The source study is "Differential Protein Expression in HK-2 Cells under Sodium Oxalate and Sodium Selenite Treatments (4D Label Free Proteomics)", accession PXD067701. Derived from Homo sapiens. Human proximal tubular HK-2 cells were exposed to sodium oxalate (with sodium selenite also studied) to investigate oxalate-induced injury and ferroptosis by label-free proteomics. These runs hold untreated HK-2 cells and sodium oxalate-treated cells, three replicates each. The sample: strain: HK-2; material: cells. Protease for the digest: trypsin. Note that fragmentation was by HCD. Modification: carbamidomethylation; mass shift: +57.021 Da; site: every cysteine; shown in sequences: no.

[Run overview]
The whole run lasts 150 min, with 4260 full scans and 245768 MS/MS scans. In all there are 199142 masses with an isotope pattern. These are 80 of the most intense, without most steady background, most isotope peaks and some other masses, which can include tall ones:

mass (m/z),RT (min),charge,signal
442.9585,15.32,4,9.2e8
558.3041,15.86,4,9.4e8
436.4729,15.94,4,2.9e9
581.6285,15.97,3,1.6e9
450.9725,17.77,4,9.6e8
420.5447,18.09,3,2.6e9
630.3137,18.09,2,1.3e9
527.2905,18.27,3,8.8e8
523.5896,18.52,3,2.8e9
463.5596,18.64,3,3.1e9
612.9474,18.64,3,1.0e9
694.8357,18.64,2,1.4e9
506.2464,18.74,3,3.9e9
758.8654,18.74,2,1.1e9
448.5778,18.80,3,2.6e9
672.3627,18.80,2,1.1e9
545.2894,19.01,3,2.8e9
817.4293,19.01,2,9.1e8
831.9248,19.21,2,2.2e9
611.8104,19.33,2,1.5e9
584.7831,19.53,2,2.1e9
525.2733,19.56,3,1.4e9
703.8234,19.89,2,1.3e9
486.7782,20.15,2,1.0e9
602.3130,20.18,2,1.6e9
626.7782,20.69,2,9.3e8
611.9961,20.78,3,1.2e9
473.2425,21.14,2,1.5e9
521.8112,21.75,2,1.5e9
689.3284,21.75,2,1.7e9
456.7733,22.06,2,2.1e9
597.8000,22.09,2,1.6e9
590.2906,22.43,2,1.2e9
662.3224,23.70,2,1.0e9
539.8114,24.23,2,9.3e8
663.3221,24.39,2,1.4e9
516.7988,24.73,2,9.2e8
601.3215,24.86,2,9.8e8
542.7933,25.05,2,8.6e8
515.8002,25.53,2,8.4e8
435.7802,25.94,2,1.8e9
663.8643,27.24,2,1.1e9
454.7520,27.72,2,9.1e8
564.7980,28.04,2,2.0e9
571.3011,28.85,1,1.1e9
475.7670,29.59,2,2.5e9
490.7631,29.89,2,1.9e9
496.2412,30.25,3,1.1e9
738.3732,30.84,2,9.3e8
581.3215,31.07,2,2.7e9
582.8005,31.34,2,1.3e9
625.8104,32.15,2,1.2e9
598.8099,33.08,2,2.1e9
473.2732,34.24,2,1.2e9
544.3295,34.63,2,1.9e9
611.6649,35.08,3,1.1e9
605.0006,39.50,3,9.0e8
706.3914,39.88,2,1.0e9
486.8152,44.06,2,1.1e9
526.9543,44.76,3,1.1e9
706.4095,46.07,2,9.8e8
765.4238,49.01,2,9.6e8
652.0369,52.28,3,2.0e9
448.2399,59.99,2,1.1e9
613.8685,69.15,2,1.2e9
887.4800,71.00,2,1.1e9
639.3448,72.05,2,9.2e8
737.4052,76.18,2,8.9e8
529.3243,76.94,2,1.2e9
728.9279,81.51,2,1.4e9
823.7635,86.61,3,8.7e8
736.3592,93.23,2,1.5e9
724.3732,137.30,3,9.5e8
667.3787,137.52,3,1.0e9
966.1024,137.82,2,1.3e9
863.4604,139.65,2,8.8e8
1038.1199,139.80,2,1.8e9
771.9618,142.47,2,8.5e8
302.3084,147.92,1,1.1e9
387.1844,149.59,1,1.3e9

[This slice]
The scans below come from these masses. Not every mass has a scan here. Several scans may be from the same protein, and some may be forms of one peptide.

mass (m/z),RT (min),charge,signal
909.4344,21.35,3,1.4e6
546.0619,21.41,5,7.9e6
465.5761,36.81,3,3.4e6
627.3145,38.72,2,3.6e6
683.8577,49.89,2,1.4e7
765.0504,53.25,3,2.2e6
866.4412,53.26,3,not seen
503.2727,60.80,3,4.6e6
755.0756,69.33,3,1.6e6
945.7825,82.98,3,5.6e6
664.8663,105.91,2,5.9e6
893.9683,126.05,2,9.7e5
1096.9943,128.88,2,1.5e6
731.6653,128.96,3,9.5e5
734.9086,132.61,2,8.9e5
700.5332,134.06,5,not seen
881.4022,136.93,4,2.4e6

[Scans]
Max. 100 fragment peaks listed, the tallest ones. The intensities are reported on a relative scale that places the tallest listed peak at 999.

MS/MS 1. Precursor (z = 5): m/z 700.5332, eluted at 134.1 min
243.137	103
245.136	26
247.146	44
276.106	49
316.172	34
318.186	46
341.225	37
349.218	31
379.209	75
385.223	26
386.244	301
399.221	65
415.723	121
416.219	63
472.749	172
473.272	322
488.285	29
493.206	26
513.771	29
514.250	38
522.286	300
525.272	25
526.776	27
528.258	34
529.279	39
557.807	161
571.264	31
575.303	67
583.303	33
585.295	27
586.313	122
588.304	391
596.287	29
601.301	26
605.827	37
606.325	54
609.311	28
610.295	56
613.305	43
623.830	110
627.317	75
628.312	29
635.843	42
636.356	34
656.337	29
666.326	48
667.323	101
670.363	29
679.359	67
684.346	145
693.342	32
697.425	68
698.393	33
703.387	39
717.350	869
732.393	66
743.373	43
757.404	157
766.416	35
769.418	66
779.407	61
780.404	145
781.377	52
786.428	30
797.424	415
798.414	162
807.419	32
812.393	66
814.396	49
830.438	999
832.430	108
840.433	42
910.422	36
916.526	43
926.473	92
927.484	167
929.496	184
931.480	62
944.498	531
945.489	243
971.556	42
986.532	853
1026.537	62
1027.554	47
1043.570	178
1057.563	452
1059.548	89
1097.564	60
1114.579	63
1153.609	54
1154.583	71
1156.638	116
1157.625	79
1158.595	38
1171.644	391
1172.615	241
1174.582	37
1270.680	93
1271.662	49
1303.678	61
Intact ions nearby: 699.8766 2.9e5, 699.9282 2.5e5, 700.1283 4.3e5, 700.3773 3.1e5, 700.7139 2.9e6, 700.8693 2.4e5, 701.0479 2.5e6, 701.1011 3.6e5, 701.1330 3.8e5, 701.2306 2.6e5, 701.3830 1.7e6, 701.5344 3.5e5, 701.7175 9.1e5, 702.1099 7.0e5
Fragment annotation: no ion series assigned
Putative IDs: unknown

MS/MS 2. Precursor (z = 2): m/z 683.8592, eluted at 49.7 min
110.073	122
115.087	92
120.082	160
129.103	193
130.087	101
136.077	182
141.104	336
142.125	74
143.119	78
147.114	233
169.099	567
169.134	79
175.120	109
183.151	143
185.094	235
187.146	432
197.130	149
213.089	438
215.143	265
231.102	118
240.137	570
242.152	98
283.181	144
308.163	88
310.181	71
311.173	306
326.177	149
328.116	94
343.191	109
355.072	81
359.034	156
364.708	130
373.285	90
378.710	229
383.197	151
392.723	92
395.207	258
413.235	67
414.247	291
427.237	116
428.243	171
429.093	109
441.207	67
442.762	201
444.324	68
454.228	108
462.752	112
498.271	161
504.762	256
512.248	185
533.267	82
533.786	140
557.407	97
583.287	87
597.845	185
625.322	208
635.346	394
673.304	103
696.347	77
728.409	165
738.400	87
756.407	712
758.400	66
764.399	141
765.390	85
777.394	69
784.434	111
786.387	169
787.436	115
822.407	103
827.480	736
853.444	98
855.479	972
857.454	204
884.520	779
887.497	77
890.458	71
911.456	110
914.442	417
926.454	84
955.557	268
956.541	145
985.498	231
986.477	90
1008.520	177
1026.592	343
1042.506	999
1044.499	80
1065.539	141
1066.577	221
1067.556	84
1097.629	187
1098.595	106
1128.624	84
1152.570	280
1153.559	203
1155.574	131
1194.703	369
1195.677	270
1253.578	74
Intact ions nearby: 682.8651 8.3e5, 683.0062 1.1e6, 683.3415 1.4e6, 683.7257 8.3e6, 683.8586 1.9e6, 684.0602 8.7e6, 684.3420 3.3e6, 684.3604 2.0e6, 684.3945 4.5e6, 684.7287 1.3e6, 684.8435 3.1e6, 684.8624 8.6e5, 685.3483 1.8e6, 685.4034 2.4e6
Fragment annotation: y1 = 147.114 | y2 = 310.181 | y5 = 635.346 | y6 = 764.399 | y7 = 911.456 | y8 = 1008.520 | y8^2+ = 504.762 | y9 = 1065.539 | y9^2+ = 533.267 | y10 = 1152.570 | b2 = 215.143 | y1-H2O = 129.103 | y1-NH3 = 130.087 | b2-H2O = 197.130 | b9-H2O = 926.454 | a2 = 187.146 | imm F = 120.082 | imm Y = 136.077
Putative IDs:
1) ITSGPFEPDLYK, probability 0.99
Looks chimeric with: KREEAAAVPAAAPDDLALLK, charge 3, m/z 683.73; its peaks: y3 = 373.285 | y4 = 444.324 | y5 = 557.407 | b7 = 756.407 | b8 = 855.479 | y8 = 884.520 | y9 = 955.557 | y10 = 1026.592 | y11 = 1097.629

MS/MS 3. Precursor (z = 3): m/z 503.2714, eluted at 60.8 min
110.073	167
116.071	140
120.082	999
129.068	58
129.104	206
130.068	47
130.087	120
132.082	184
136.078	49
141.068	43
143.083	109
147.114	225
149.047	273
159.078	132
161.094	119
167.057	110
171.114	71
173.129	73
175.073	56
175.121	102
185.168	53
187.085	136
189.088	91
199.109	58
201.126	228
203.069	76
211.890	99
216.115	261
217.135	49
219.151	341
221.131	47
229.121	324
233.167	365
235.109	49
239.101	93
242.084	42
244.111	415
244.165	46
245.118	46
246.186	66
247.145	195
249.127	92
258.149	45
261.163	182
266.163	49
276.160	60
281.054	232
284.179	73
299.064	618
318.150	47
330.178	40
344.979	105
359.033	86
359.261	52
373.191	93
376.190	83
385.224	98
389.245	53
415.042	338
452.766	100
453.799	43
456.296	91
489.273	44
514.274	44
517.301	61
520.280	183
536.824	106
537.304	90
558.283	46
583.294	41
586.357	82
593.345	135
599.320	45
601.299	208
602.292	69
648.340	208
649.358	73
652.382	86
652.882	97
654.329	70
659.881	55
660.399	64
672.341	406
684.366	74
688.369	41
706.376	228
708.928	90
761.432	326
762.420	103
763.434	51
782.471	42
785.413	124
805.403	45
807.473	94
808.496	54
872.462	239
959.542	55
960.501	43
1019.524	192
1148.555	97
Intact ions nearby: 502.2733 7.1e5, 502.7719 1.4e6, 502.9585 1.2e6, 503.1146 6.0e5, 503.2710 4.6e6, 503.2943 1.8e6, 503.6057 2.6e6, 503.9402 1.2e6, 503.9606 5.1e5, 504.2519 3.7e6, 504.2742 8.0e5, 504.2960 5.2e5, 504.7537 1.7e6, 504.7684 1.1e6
Fragment annotation: y1 = 147.114 | y2 = 284.179 | y3 = 385.224 | y4 = 514.274 | y5 = 601.299 | y6 = 672.341 | y7 = 785.413 | y8 = 872.462 | y9 = 1019.524 | y10 = 1148.555 | b2 = 261.163 | b4 = 489.273 | y1-H2O = 129.104 | y1-NH3 = 130.087 | y2-H2O = 266.163 | y4-NH3^2+ = 249.127 | y5-H2O = 583.294 | y6-H2O = 654.329 | a2 = 233.167 | FVE internal = 376.190 | imm H = 110.073 | imm F = 120.082
Putative IDs:
1) IFVEFSIASETHK, probability 0.99

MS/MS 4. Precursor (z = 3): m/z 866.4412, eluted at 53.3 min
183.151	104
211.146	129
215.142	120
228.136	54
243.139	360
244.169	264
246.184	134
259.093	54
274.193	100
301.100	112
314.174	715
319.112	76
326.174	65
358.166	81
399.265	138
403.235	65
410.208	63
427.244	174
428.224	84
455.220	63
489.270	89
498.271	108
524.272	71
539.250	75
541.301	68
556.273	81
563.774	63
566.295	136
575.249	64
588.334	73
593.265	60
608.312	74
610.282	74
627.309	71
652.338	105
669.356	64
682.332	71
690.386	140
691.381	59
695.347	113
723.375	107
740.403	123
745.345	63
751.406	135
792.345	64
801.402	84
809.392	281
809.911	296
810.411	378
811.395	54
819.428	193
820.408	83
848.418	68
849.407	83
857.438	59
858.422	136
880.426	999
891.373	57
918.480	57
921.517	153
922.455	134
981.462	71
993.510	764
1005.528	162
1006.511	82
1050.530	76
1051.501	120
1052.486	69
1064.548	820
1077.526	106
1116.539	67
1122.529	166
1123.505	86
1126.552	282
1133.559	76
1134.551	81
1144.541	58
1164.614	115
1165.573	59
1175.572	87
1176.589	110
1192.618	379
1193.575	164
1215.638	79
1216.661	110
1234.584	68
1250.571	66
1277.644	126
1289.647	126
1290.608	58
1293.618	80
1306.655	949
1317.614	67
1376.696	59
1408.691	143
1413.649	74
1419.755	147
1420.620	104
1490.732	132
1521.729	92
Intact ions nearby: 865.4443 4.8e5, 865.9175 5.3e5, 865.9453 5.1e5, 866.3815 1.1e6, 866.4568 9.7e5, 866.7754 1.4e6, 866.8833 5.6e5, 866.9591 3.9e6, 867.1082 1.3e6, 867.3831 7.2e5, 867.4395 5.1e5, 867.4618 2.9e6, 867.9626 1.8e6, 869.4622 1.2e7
Fragment annotation: y2 = 246.184 | y8 = 690.386 | y9 = 819.428 | y9^2+ = 410.208 | y10 = 918.480 | y11 = 1005.528 | y12 = 1133.559 | b6 = 593.265 | b8 = 792.345 | b11 = 1134.551 | y9-H2O = 801.402 | y15-H2O^2+ = 723.375 | b6-H2O = 575.249 | b11-H2O = 1116.539
Putative IDs:
1) N(+0.98)GFSSVQATQLQTTQSVEGATGSAVK, probability 0.85

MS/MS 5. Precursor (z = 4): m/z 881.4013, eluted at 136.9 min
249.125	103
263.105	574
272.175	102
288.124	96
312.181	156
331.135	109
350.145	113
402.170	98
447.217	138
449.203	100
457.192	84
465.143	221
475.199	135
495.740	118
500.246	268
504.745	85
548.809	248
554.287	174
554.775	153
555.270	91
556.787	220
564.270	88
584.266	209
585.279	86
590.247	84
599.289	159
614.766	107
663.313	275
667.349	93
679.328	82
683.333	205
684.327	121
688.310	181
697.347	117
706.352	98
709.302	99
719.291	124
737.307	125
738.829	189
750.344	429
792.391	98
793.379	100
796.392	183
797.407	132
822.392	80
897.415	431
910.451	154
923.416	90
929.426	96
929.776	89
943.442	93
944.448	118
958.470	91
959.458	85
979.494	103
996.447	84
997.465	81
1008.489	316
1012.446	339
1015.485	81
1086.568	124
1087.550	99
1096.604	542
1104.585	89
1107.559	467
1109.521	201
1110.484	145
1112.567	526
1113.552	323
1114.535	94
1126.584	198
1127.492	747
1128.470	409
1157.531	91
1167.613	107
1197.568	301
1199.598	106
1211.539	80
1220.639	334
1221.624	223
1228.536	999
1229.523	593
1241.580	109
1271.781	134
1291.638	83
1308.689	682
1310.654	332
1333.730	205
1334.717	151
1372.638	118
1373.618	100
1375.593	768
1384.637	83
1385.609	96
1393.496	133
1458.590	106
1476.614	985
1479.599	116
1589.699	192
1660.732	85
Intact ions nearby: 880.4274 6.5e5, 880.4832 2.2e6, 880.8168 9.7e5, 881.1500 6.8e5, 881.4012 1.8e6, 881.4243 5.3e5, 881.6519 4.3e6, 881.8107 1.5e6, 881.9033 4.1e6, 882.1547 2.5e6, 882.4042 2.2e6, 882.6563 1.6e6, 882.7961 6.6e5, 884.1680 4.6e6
Fragment annotation: y2 = 312.181 | y4 = 500.246 | y5 = 663.313 | y6 = 750.344 | y7 = 897.415 | y7^2+ = 449.203 | y8 = 1012.446 | y9 = 1127.492 | y10 = 1228.536 | y10^2+ = 614.766 | y11 = 1375.593 | y11^2+ = 688.310 | y12 = 1476.614 | y12^2+ = 738.829 | y13 = 1589.699 | y14 = 1660.732 | y24^3+ = 929.426 | b2 = 263.105 | b3 = 350.145 | b7 = 737.307 | y24-H2O^2+ = 1384.637 | b7-H2O = 719.291 | b17-NH3^2+ = 923.416 | a7 = 709.302 | SEA internal = 288.124 | NSEA internal = 402.170
Putative IDs:
1) FDSGSGWPSFHDVINSEAITFTDDFSYGMHR, probability 0.90

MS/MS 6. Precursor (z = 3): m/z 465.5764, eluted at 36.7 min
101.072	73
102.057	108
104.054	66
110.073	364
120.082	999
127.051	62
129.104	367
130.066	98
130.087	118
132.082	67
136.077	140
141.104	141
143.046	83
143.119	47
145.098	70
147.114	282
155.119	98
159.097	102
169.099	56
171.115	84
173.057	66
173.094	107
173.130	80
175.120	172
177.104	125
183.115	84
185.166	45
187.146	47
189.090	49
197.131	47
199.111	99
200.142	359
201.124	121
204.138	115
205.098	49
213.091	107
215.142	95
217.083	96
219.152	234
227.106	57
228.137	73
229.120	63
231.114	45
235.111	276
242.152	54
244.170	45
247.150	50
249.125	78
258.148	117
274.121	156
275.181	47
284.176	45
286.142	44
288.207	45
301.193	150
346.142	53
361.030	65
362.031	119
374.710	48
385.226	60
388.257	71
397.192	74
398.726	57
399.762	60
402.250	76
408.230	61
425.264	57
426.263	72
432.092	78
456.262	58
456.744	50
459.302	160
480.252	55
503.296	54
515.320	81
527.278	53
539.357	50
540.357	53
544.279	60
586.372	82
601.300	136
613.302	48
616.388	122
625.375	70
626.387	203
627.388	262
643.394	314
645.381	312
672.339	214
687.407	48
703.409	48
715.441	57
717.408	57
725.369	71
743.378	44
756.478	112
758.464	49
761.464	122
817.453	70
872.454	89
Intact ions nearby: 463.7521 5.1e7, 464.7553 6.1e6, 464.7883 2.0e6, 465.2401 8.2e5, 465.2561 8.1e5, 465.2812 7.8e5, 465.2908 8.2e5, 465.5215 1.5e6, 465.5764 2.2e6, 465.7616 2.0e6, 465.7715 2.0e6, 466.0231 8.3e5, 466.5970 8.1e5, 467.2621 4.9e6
Compared with scan 3, this peptide measures about 113.09 Da lighter. Recurring here: that scan's y1, y2, y3, y5, y6 and y8.
Fragment annotation: y1 = 147.114 | y2 = 284.176 | y3 = 385.226 | y5 = 601.300 | y6 = 672.339 | y8 = 872.454 | b2 = 247.150 | y1-H2O = 129.104 | y1-NH3 = 130.087 | y4-NH3^2+ = 249.125 | a2 = 219.152 | imm E = 102.057 | imm H = 110.073 | imm F = 120.082
Putative IDs:
1) FVEFSIASETHK, probability 0.90

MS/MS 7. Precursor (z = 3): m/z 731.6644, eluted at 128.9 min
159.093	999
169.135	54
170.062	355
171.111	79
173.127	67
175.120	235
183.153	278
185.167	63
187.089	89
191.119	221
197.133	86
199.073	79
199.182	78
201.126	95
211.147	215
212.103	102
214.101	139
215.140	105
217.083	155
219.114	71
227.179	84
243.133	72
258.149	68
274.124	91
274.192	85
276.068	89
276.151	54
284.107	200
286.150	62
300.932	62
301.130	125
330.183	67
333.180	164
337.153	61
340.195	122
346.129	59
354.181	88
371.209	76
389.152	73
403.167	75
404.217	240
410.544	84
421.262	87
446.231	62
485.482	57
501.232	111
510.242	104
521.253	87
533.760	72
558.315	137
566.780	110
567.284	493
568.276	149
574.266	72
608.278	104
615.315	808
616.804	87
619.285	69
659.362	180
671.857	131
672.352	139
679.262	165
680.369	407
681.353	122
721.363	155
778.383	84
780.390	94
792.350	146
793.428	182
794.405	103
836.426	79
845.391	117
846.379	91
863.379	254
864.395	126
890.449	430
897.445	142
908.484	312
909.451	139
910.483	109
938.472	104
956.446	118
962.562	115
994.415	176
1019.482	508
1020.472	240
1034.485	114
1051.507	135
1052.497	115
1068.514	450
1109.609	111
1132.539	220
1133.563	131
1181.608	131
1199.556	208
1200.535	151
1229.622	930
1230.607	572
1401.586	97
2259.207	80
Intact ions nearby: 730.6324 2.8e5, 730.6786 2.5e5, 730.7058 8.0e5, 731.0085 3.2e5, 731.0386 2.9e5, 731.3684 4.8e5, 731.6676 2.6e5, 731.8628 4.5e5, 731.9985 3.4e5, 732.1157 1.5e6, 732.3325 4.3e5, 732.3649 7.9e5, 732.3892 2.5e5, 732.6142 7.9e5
Fragment annotation: y3 = 333.180 | y4 = 404.217 | y5 = 567.284 | y6 = 680.369 | y8 = 908.484 | y9 = 1068.514 | y10 = 1199.556 | b2 = 219.114 | b7 = 679.262 | b8 = 792.350 | b9 = 863.379 | b10 = 994.415 | y2-H2O = 258.149 | y8-NH3^2+ = 446.231 | a2 = 191.119 | CDI internal = 389.152 | CEL internal = 403.167
Putative IDs:
1) AFGGGCELAMMCDIIYAGEK, probability 0.99

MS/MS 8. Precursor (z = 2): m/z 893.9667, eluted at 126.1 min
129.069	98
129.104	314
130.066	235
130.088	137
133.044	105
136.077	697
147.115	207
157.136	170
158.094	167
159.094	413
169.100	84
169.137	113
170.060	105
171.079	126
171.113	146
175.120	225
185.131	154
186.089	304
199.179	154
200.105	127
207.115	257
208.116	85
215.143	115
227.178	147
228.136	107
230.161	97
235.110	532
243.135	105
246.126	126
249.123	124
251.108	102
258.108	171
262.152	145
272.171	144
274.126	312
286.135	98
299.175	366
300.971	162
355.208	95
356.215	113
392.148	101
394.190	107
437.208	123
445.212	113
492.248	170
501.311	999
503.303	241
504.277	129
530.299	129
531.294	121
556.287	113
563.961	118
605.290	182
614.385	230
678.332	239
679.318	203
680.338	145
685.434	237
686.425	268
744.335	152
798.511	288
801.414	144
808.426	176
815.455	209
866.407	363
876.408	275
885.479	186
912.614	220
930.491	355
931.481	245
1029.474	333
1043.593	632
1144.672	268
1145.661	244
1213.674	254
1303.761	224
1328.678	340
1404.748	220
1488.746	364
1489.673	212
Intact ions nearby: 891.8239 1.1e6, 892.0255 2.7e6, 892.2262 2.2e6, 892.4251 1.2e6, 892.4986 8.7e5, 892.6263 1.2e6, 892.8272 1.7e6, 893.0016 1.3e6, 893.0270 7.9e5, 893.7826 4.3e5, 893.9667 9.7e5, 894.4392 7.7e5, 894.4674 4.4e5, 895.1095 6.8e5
Fragment annotation: y1 = 147.115 | y6 = 686.425 | y7 = 815.455 | y8 = 930.491 | y9 = 1043.593 | y11 = 1213.674 | y13 = 1488.746 | y14^2+ = 801.414 | b2 = 186.089 | b3 = 299.175 | b7 = 744.335 | y1-H2O = 129.104 | y1-NH3 = 130.088 | a2 = 158.094 | imm C(cam) = 133.044
Putative IDs:
1) NALCDGLIDELNQALK, probability 0.99

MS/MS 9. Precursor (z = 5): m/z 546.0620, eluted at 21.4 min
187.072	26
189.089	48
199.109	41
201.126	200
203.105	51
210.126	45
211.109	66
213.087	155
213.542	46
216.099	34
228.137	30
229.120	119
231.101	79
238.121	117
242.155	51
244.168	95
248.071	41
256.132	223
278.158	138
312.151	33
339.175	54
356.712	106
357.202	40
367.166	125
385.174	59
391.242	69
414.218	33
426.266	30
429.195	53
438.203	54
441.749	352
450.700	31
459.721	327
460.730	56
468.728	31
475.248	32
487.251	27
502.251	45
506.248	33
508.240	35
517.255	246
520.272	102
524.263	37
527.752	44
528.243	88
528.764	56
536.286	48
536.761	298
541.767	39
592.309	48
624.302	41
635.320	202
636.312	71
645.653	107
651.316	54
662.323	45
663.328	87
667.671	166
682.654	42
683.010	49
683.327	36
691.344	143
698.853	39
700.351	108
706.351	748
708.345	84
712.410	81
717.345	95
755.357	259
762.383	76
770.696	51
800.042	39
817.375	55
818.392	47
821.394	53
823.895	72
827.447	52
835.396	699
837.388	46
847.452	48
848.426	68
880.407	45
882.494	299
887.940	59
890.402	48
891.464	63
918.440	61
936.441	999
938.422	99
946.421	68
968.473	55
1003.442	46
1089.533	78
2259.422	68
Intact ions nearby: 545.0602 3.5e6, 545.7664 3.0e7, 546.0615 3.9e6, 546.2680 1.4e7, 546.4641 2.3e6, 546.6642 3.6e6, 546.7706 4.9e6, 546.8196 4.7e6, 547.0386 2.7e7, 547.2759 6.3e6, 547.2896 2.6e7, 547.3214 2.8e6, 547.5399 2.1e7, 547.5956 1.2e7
Fragment annotation: y7 = 712.410 | y7^2+ = 356.712 | y8 = 827.447 | y8^2+ = 414.218 | y10 = 1089.533 | y13^2+ = 698.853 | y17^2+ = 887.940 | y17^3+ = 592.309 | y18^3+ = 645.653 | y20^3+ = 717.345 | y21^3+ = 770.696 | b2 = 229.120 | y10-NH3^2+ = 536.761 | b2-H2O = 211.109 | b3-H2O = 312.151 | a2 = 201.126
Putative IDs:
1) VETSCSQCGAHLGHIFDDGPRPTGK, probability 0.90
Looks chimeric with: GPTEADELMK, charge 2, m/z 545.77; its peaks: b3 = 256.132 | b4 = 385.174 | y3 = 391.242 | y6 = 706.351 | y7 = 835.396 | y8 = 936.441

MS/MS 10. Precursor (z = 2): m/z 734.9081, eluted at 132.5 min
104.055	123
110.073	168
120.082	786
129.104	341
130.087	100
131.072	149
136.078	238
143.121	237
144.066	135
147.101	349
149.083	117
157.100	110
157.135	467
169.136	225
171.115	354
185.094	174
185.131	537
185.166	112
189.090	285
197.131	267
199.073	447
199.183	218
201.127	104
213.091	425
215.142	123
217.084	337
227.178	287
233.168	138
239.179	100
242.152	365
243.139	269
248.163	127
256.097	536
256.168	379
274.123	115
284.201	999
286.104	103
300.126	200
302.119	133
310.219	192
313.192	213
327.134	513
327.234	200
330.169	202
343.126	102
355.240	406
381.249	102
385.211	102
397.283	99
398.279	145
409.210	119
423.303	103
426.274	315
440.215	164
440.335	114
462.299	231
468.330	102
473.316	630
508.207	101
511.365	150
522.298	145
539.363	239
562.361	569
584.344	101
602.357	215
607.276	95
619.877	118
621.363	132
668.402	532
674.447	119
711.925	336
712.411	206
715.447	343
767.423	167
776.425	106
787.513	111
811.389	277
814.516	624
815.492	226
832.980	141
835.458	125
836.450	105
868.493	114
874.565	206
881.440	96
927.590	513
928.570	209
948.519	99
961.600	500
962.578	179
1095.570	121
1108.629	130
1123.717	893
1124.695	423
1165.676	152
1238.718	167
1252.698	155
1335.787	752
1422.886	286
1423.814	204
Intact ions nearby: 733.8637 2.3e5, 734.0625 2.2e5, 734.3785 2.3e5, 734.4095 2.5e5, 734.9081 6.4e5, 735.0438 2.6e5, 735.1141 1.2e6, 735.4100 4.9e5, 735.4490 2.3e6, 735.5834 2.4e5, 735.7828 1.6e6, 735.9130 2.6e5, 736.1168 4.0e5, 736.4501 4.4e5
Fragment annotation: y2 = 248.163 | y4 = 462.299 | y6 = 674.447 | y8 = 874.565 | y9 = 961.600 | y11 = 1165.676 | b2 = 217.084 | b5 = 508.207 | y1-H2O = 129.104 | y1-NH3 = 130.087 | b2-H2O = 199.073 | b3-H2O = 286.104 | b4-H2O = 343.126 | a2 = 189.090 | imm F = 120.082
Putative IDs:
1) DTSGFSSILVTLTK, probability 0.90

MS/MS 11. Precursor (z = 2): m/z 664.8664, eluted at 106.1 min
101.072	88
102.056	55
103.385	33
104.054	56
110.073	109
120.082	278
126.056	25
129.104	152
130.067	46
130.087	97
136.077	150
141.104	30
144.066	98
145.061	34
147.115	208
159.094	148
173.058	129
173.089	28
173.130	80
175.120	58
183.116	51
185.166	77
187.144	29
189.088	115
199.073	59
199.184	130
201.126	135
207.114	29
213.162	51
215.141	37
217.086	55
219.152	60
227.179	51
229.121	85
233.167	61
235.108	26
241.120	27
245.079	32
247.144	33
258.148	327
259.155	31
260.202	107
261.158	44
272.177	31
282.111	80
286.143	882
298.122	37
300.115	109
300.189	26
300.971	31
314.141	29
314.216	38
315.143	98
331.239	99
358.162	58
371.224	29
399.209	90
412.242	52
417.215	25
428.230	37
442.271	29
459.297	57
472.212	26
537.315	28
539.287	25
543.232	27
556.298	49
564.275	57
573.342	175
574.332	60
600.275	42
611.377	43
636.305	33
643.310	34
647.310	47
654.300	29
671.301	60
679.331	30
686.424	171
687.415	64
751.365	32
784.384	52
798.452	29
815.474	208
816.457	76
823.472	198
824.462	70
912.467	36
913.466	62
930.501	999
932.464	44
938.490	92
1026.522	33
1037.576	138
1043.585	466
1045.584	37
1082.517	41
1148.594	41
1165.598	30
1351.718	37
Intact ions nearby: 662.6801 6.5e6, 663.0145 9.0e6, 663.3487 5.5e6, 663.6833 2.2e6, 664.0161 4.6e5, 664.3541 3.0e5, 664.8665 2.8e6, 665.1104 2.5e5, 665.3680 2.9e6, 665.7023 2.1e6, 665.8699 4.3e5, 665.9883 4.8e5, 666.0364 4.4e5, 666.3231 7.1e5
Against scan 8, the neutral mass is about 458.20 Da lighter. Shared peaks include scan 8's y1, y6, y7, y8 and y9. Moved by the same mass: that scan's b7 to 286.143 (b3 here).
Fragment annotation: y1 = 147.115 | y2 = 260.202 | y3 = 331.239 | y4 = 459.297 | y5 = 573.342 | y6 = 686.424 | y7 = 815.474 | y8 = 930.501 | y9 = 1043.585 | b2 = 173.058 | b3 = 286.143 | b6 = 643.310 | y1-H2O = 129.104 | y1-NH3 = 130.087 | y3-NH3 = 314.216 | y4-NH3 = 442.271 | y7-NH3 = 798.452 | y8-NH3 = 913.466 | b11-NH3 = 1165.598 | a2 = 145.061 | a3 = 258.148 | LI-CO internal = 199.184 | ID-CO internal = 201.126 | DE-CO internal = 217.086 | LI internal = 227.179 | ID internal = 229.121 | DE internal = 245.079 | IDE internal = 358.162 | DELN internal = 472.212 | imm Q = 101.072 | imm E = 102.056
Putative IDs:
1) DGLIDELNQALK, probability 0.99

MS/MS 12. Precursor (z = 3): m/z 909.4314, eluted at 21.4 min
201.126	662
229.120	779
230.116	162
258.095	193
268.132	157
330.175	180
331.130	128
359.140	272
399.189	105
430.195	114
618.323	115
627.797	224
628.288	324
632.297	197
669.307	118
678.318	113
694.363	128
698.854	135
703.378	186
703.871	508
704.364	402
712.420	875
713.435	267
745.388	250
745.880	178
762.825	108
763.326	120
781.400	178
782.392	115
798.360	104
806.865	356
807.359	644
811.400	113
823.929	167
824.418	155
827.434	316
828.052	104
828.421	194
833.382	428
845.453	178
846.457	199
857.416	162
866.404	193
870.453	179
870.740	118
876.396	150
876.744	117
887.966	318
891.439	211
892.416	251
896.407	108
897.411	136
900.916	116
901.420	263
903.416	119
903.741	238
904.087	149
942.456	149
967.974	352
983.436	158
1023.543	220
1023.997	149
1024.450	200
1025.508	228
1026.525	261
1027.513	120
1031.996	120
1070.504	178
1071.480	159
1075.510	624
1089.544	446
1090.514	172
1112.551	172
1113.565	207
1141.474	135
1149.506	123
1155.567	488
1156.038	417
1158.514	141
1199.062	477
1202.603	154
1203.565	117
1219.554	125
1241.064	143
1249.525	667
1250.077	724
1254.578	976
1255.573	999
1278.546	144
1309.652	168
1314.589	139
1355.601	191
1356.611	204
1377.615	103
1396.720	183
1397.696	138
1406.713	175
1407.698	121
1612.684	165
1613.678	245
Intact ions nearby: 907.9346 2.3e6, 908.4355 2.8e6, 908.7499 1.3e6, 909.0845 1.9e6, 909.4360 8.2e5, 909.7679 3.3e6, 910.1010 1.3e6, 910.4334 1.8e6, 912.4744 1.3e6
The same neutral mass as scan 9, in a different charge state and at about the same time. Recurring here: scan 9's b2, y7, y8, y10 and y13^2+.
Fragment annotation: y7 = 712.420 | y8 = 827.434 | y9 = 942.456 | y10 = 1089.544 | y11 = 1202.603 | y13 = 1396.720 | y13^2+ = 698.854 | y15^2+ = 823.929 | y17^2+ = 887.966 | y18^2+ = 967.974 | y19^2+ = 1031.996 | y20^2+ = 1075.510 | y22^2+ = 1199.062 | y23^3+ = 833.382 | y24^3+ = 876.396 | b2 = 229.120 | b14^2+ = 762.825 | y23-NH3^2+ = 1241.064 | b4-H2O = 399.189 | a2 = 201.126 | precursor-H2O^3+ = 903.416 | precursor-NH3^3+ = 903.741 | b14^2+ isotope = 763.326
Putative IDs:
1) VETSCSQCGAHLGHIFDDGPRPTGK, probability 0.99

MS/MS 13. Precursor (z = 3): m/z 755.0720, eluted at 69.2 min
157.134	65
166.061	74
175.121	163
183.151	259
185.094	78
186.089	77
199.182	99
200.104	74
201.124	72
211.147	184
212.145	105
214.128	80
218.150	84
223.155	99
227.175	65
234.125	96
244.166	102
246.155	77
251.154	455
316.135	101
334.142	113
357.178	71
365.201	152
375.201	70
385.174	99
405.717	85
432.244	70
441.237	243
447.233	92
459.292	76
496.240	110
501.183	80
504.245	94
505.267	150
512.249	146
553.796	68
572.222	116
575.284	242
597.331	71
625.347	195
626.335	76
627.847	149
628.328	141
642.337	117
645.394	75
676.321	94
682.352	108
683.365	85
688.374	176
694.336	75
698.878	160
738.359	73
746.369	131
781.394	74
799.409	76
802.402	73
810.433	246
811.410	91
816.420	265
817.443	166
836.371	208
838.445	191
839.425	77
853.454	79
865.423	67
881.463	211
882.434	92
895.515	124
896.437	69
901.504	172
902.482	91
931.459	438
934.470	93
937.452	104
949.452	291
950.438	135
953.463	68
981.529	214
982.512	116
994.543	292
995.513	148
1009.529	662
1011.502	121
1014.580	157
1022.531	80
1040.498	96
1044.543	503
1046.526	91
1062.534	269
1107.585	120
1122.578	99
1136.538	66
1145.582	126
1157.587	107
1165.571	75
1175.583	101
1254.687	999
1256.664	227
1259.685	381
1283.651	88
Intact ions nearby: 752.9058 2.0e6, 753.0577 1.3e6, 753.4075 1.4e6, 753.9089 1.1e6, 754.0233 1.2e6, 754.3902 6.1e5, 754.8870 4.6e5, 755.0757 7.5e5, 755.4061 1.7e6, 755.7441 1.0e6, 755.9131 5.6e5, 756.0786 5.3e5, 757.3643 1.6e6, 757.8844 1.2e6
Fragment annotation: y1 = 175.121 | y2 = 246.155 | y3 = 375.201 | y4 = 504.245 | y5 = 575.284 | y6 = 688.374 | y7 = 816.420 | y8 = 931.459 | y9 = 1044.543 | y11 = 1254.687 | y11^2+ = 627.847 | b2 = 214.128 | b6 = 625.347 | b7 = 682.352 | b8 = 810.433 | b8^2+ = 405.717 | b9 = 881.463 | b9^2+ = 441.237 | b10 = 1009.529 | b10^2+ = 505.267 | b11^2+ = 553.796 | y7-NH3 = 799.409 | y12-NH3^2+ = 683.365 | y15-NH3^2+ = 811.410 | a10 = 981.529 | IDQ internal = 357.178
Putative IDs:
1) GRPSNIGQAQPIIDQLAEEAR, probability 0.99

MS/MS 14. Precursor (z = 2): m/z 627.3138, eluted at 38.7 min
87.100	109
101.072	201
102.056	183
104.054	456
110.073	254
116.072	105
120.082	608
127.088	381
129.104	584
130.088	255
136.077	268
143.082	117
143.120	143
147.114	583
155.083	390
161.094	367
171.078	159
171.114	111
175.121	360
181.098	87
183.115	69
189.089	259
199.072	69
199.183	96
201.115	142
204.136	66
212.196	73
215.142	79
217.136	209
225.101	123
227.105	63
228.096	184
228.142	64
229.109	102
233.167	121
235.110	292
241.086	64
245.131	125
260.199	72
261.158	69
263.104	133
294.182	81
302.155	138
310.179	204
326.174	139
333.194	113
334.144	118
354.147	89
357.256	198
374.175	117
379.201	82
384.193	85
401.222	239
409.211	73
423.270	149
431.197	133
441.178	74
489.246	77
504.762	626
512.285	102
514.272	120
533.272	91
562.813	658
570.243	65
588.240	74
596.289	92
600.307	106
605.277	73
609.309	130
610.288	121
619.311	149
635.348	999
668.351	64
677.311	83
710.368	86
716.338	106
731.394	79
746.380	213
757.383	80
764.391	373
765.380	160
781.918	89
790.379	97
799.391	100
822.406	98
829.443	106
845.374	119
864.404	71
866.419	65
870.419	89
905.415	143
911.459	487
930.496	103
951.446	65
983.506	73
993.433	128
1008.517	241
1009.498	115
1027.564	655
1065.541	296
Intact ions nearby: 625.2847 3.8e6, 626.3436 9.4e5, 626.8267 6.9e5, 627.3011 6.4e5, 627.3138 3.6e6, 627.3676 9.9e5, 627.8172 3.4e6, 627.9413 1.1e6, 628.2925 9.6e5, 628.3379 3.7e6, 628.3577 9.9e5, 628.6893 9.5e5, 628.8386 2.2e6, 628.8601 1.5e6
Compared with scan 2, the neutral mass is about 113.09 Da lighter. Recurring here: scan 2's y2, y5, y6, y7, y8, y8^2+, y9 and y9^2+.
Fragment annotation: y1 = 147.114 | y2 = 310.179 | y3 = 423.270 | y5 = 635.348 | y6 = 764.391 | y7 = 911.459 | y8 = 1008.517 | y8^2+ = 504.762 | y9 = 1065.541 | y9^2+ = 533.272 | b2 = 189.089 | b7 = 716.338 | y1-H2O = 129.104 | y1-NH3 = 130.088 | y6-H2O = 746.380 | b2-H2O = 171.078 | a2 = 161.094 | GPF internal = 302.155 | PDL internal = 326.174 | PFE internal = 374.175 | GPFE internal = 431.197 | imm E = 102.056 | imm F = 120.082 | imm Y = 136.077
Putative IDs:
1) TSGPFEPDLYK, probability 0.99

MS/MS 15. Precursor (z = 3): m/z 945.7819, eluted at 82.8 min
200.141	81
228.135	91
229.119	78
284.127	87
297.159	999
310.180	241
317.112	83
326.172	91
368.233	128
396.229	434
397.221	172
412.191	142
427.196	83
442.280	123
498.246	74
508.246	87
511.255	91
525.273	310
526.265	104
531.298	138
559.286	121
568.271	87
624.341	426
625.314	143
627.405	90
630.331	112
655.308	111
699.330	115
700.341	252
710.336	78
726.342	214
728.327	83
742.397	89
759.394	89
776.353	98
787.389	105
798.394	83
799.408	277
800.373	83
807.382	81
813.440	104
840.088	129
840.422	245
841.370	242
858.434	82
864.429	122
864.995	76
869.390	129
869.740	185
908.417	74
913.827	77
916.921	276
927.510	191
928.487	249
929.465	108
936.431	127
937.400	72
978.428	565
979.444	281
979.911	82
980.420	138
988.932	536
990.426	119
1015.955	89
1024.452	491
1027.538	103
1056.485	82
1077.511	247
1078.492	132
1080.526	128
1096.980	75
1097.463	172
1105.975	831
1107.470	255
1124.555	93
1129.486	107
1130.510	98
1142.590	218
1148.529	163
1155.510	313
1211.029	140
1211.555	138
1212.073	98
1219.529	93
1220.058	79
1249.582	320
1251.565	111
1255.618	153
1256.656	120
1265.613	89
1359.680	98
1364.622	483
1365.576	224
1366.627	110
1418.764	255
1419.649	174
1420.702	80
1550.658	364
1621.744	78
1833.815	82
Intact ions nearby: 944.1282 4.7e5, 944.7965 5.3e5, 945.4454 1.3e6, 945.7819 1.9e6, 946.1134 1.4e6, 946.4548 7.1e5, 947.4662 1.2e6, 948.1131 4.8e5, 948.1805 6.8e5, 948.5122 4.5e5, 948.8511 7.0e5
Fragment annotation: y2 = 310.180 | y4 = 568.271 | y5 = 655.308 | y6 = 726.342 | y7 = 841.370 | y8 = 978.428 | y9 = 1077.511 | y10 = 1148.529 | y11 = 1249.582 | y12 = 1364.622 | y13 = 1550.658 | y14 = 1621.744 | y16^2+ = 916.921 | y18^2+ = 988.932 | y19^2+ = 1024.452 | y20^2+ = 1105.975 | y21^2+ = 1155.510 | y22^2+ = 1219.529 | b2 = 229.119 | b3 = 326.172 | b5 = 525.273 | b6 = 624.341 | b7 = 787.389 | b8 = 858.434 | y10-H2O = 1130.510 | y16-NH3^2+ = 908.417 | y17-H2O^2+ = 936.431 | y18-H2O^2+ = 979.911 | y18-NH3^2+ = 980.420 | y19-NH3^2+ = 1015.955 | y20-H2O^2+ = 1096.980 | y20-NH3^2+ = 1097.463 | y22-NH3^2+ = 1211.029 | b5-NH3 = 508.246 | b8-H2O = 840.422 | QV-CO internal = 200.141 | QV internal = 228.135 | DPA internal = 284.127 | PAQ internal = 297.159 | PAQV internal = 396.229 | PAQVYA internal = 630.331
Putative IDs:
1) LDPAQVYASGPNAWDTAVHDASEEYK via the M+1 peak, probability 0.90

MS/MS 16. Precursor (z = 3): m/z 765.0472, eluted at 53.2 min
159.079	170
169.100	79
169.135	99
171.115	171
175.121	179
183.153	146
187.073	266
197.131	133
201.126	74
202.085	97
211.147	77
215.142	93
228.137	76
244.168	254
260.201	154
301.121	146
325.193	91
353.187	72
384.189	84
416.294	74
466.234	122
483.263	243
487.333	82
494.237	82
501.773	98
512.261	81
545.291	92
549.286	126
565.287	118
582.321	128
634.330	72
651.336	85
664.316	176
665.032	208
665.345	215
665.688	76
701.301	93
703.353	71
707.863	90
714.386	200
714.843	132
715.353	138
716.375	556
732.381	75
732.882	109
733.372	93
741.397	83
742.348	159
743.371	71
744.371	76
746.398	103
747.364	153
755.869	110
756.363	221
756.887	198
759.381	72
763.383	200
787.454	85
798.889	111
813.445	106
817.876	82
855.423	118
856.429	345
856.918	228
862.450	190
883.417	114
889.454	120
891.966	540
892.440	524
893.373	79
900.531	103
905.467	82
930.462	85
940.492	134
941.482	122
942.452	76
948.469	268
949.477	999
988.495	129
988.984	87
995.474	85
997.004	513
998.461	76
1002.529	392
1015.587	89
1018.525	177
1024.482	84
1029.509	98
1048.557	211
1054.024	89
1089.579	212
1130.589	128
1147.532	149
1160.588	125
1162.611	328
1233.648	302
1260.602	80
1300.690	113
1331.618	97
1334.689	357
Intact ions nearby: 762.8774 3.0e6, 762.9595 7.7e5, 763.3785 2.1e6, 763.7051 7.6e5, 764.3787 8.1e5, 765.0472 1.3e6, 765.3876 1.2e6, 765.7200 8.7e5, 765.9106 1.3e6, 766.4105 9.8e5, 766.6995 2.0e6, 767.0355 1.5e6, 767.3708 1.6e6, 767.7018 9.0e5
Fragment annotation: y2 = 260.201 | y4 = 416.294 | y5 = 487.333 | y5^2+ = 244.168 | y8 = 787.454 | y10 = 1015.587 | y14^2+ = 741.397 | y15^2+ = 798.889 | y16^2+ = 856.429 | y18^2+ = 948.469 | y19^2+ = 997.004 | y20^2+ = 1054.024 | b2 = 187.073 | b3 = 301.121 | y14-H2O^2+ = 732.381 | y14-NH3^2+ = 732.882 | y17-NH3^2+ = 883.417 | y19-NH3^2+ = 988.495 | b5-NH3 = 494.237 | a2 = 159.079 | precursor-NH3^3+ = 759.381
Putative IDs:
1) GENPLADDQSNHDINSVAGVLK, probability 0.90
Looks chimeric with: VPTANVSVVDLTCR, charge 2, m/z 765.91; its peaks: y1 = 175.121 | b2 = 197.131 | b5 = 483.263 | y4 = 549.286 | y5 = 664.316 | y6 = 763.383 | y7 = 862.450 | y9 = 1048.557 | y12 = 1334.689

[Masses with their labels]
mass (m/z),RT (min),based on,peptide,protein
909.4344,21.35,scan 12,VETSCSQCGAHLGHIFDDGPRPTGK,MSRB3 (or a close relative)
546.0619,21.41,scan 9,VETSCSQCGAHLGHIFDDGPRPTGK,MSRB3 (or a close relative)
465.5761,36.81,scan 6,FVEFSIASETHK,PUF60
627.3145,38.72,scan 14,TSGPFEPDLYK,PA2G4
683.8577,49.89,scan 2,ITSGPFEPDLYK,PA2G4
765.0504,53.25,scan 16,GENPLADDQSNHDINSVAGVLK,SRGAP1
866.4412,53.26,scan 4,N(+0.98)GFSSVQATQLQTTQSVEGATGSAVK,UBAP2L
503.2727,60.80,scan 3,IFVEFSIASETHK,PUF60
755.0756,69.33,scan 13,GRPSNIGQAQPIIDQLAEEAR,PUF60
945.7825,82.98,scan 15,LDPAQVYASGPNAWDTAVHDASEEYK via the M+1 peak,-
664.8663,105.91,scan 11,DGLIDELNQALK,ECHS1
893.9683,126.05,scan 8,NALCDGLIDELNQALK,ECHS1
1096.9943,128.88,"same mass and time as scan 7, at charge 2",AFGGGCELAMMCDIIYAGEK,ECHS1
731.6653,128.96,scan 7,AFGGGCELAMMCDIIYAGEK,ECHS1
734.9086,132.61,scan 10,DTSGFSSILVTLTK,HPS3
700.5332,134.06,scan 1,unknown,-
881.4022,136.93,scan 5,FDSGSGWPSFHDVINSEAITFTDDFSYGMHR,MSRB3 (or a close relative)

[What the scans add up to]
- Scans 2 and 14: 2 peptides of Proliferation-associated protein 2G4 (PA2G4, Q9UQ80). These scans cover residues 333-344 of its 394 residues.
- Scans 3, 6 and 13: 3 peptides of Poly(U)-binding-splicing factor PUF60 (PUF60, Q9UHX1). These scans cover residues 203-223 and 515-527 of its 559 residues.
- Scans 5, 9 and 12: 2 peptides of Isoform 2 of Methionine-R-sulfoxide reductase B3 (MSRB3, Q8IXL7-2). These scans cover residues 93-148 of its 185 residues. Each could also come from a close relative.
- Scans 7, 8 and 11: 3 peptides of Enoyl-CoA hydratase, mitochondrial (ECHS1, P30084). These scans cover residues 59-74 and 138-157 of its 290 residues.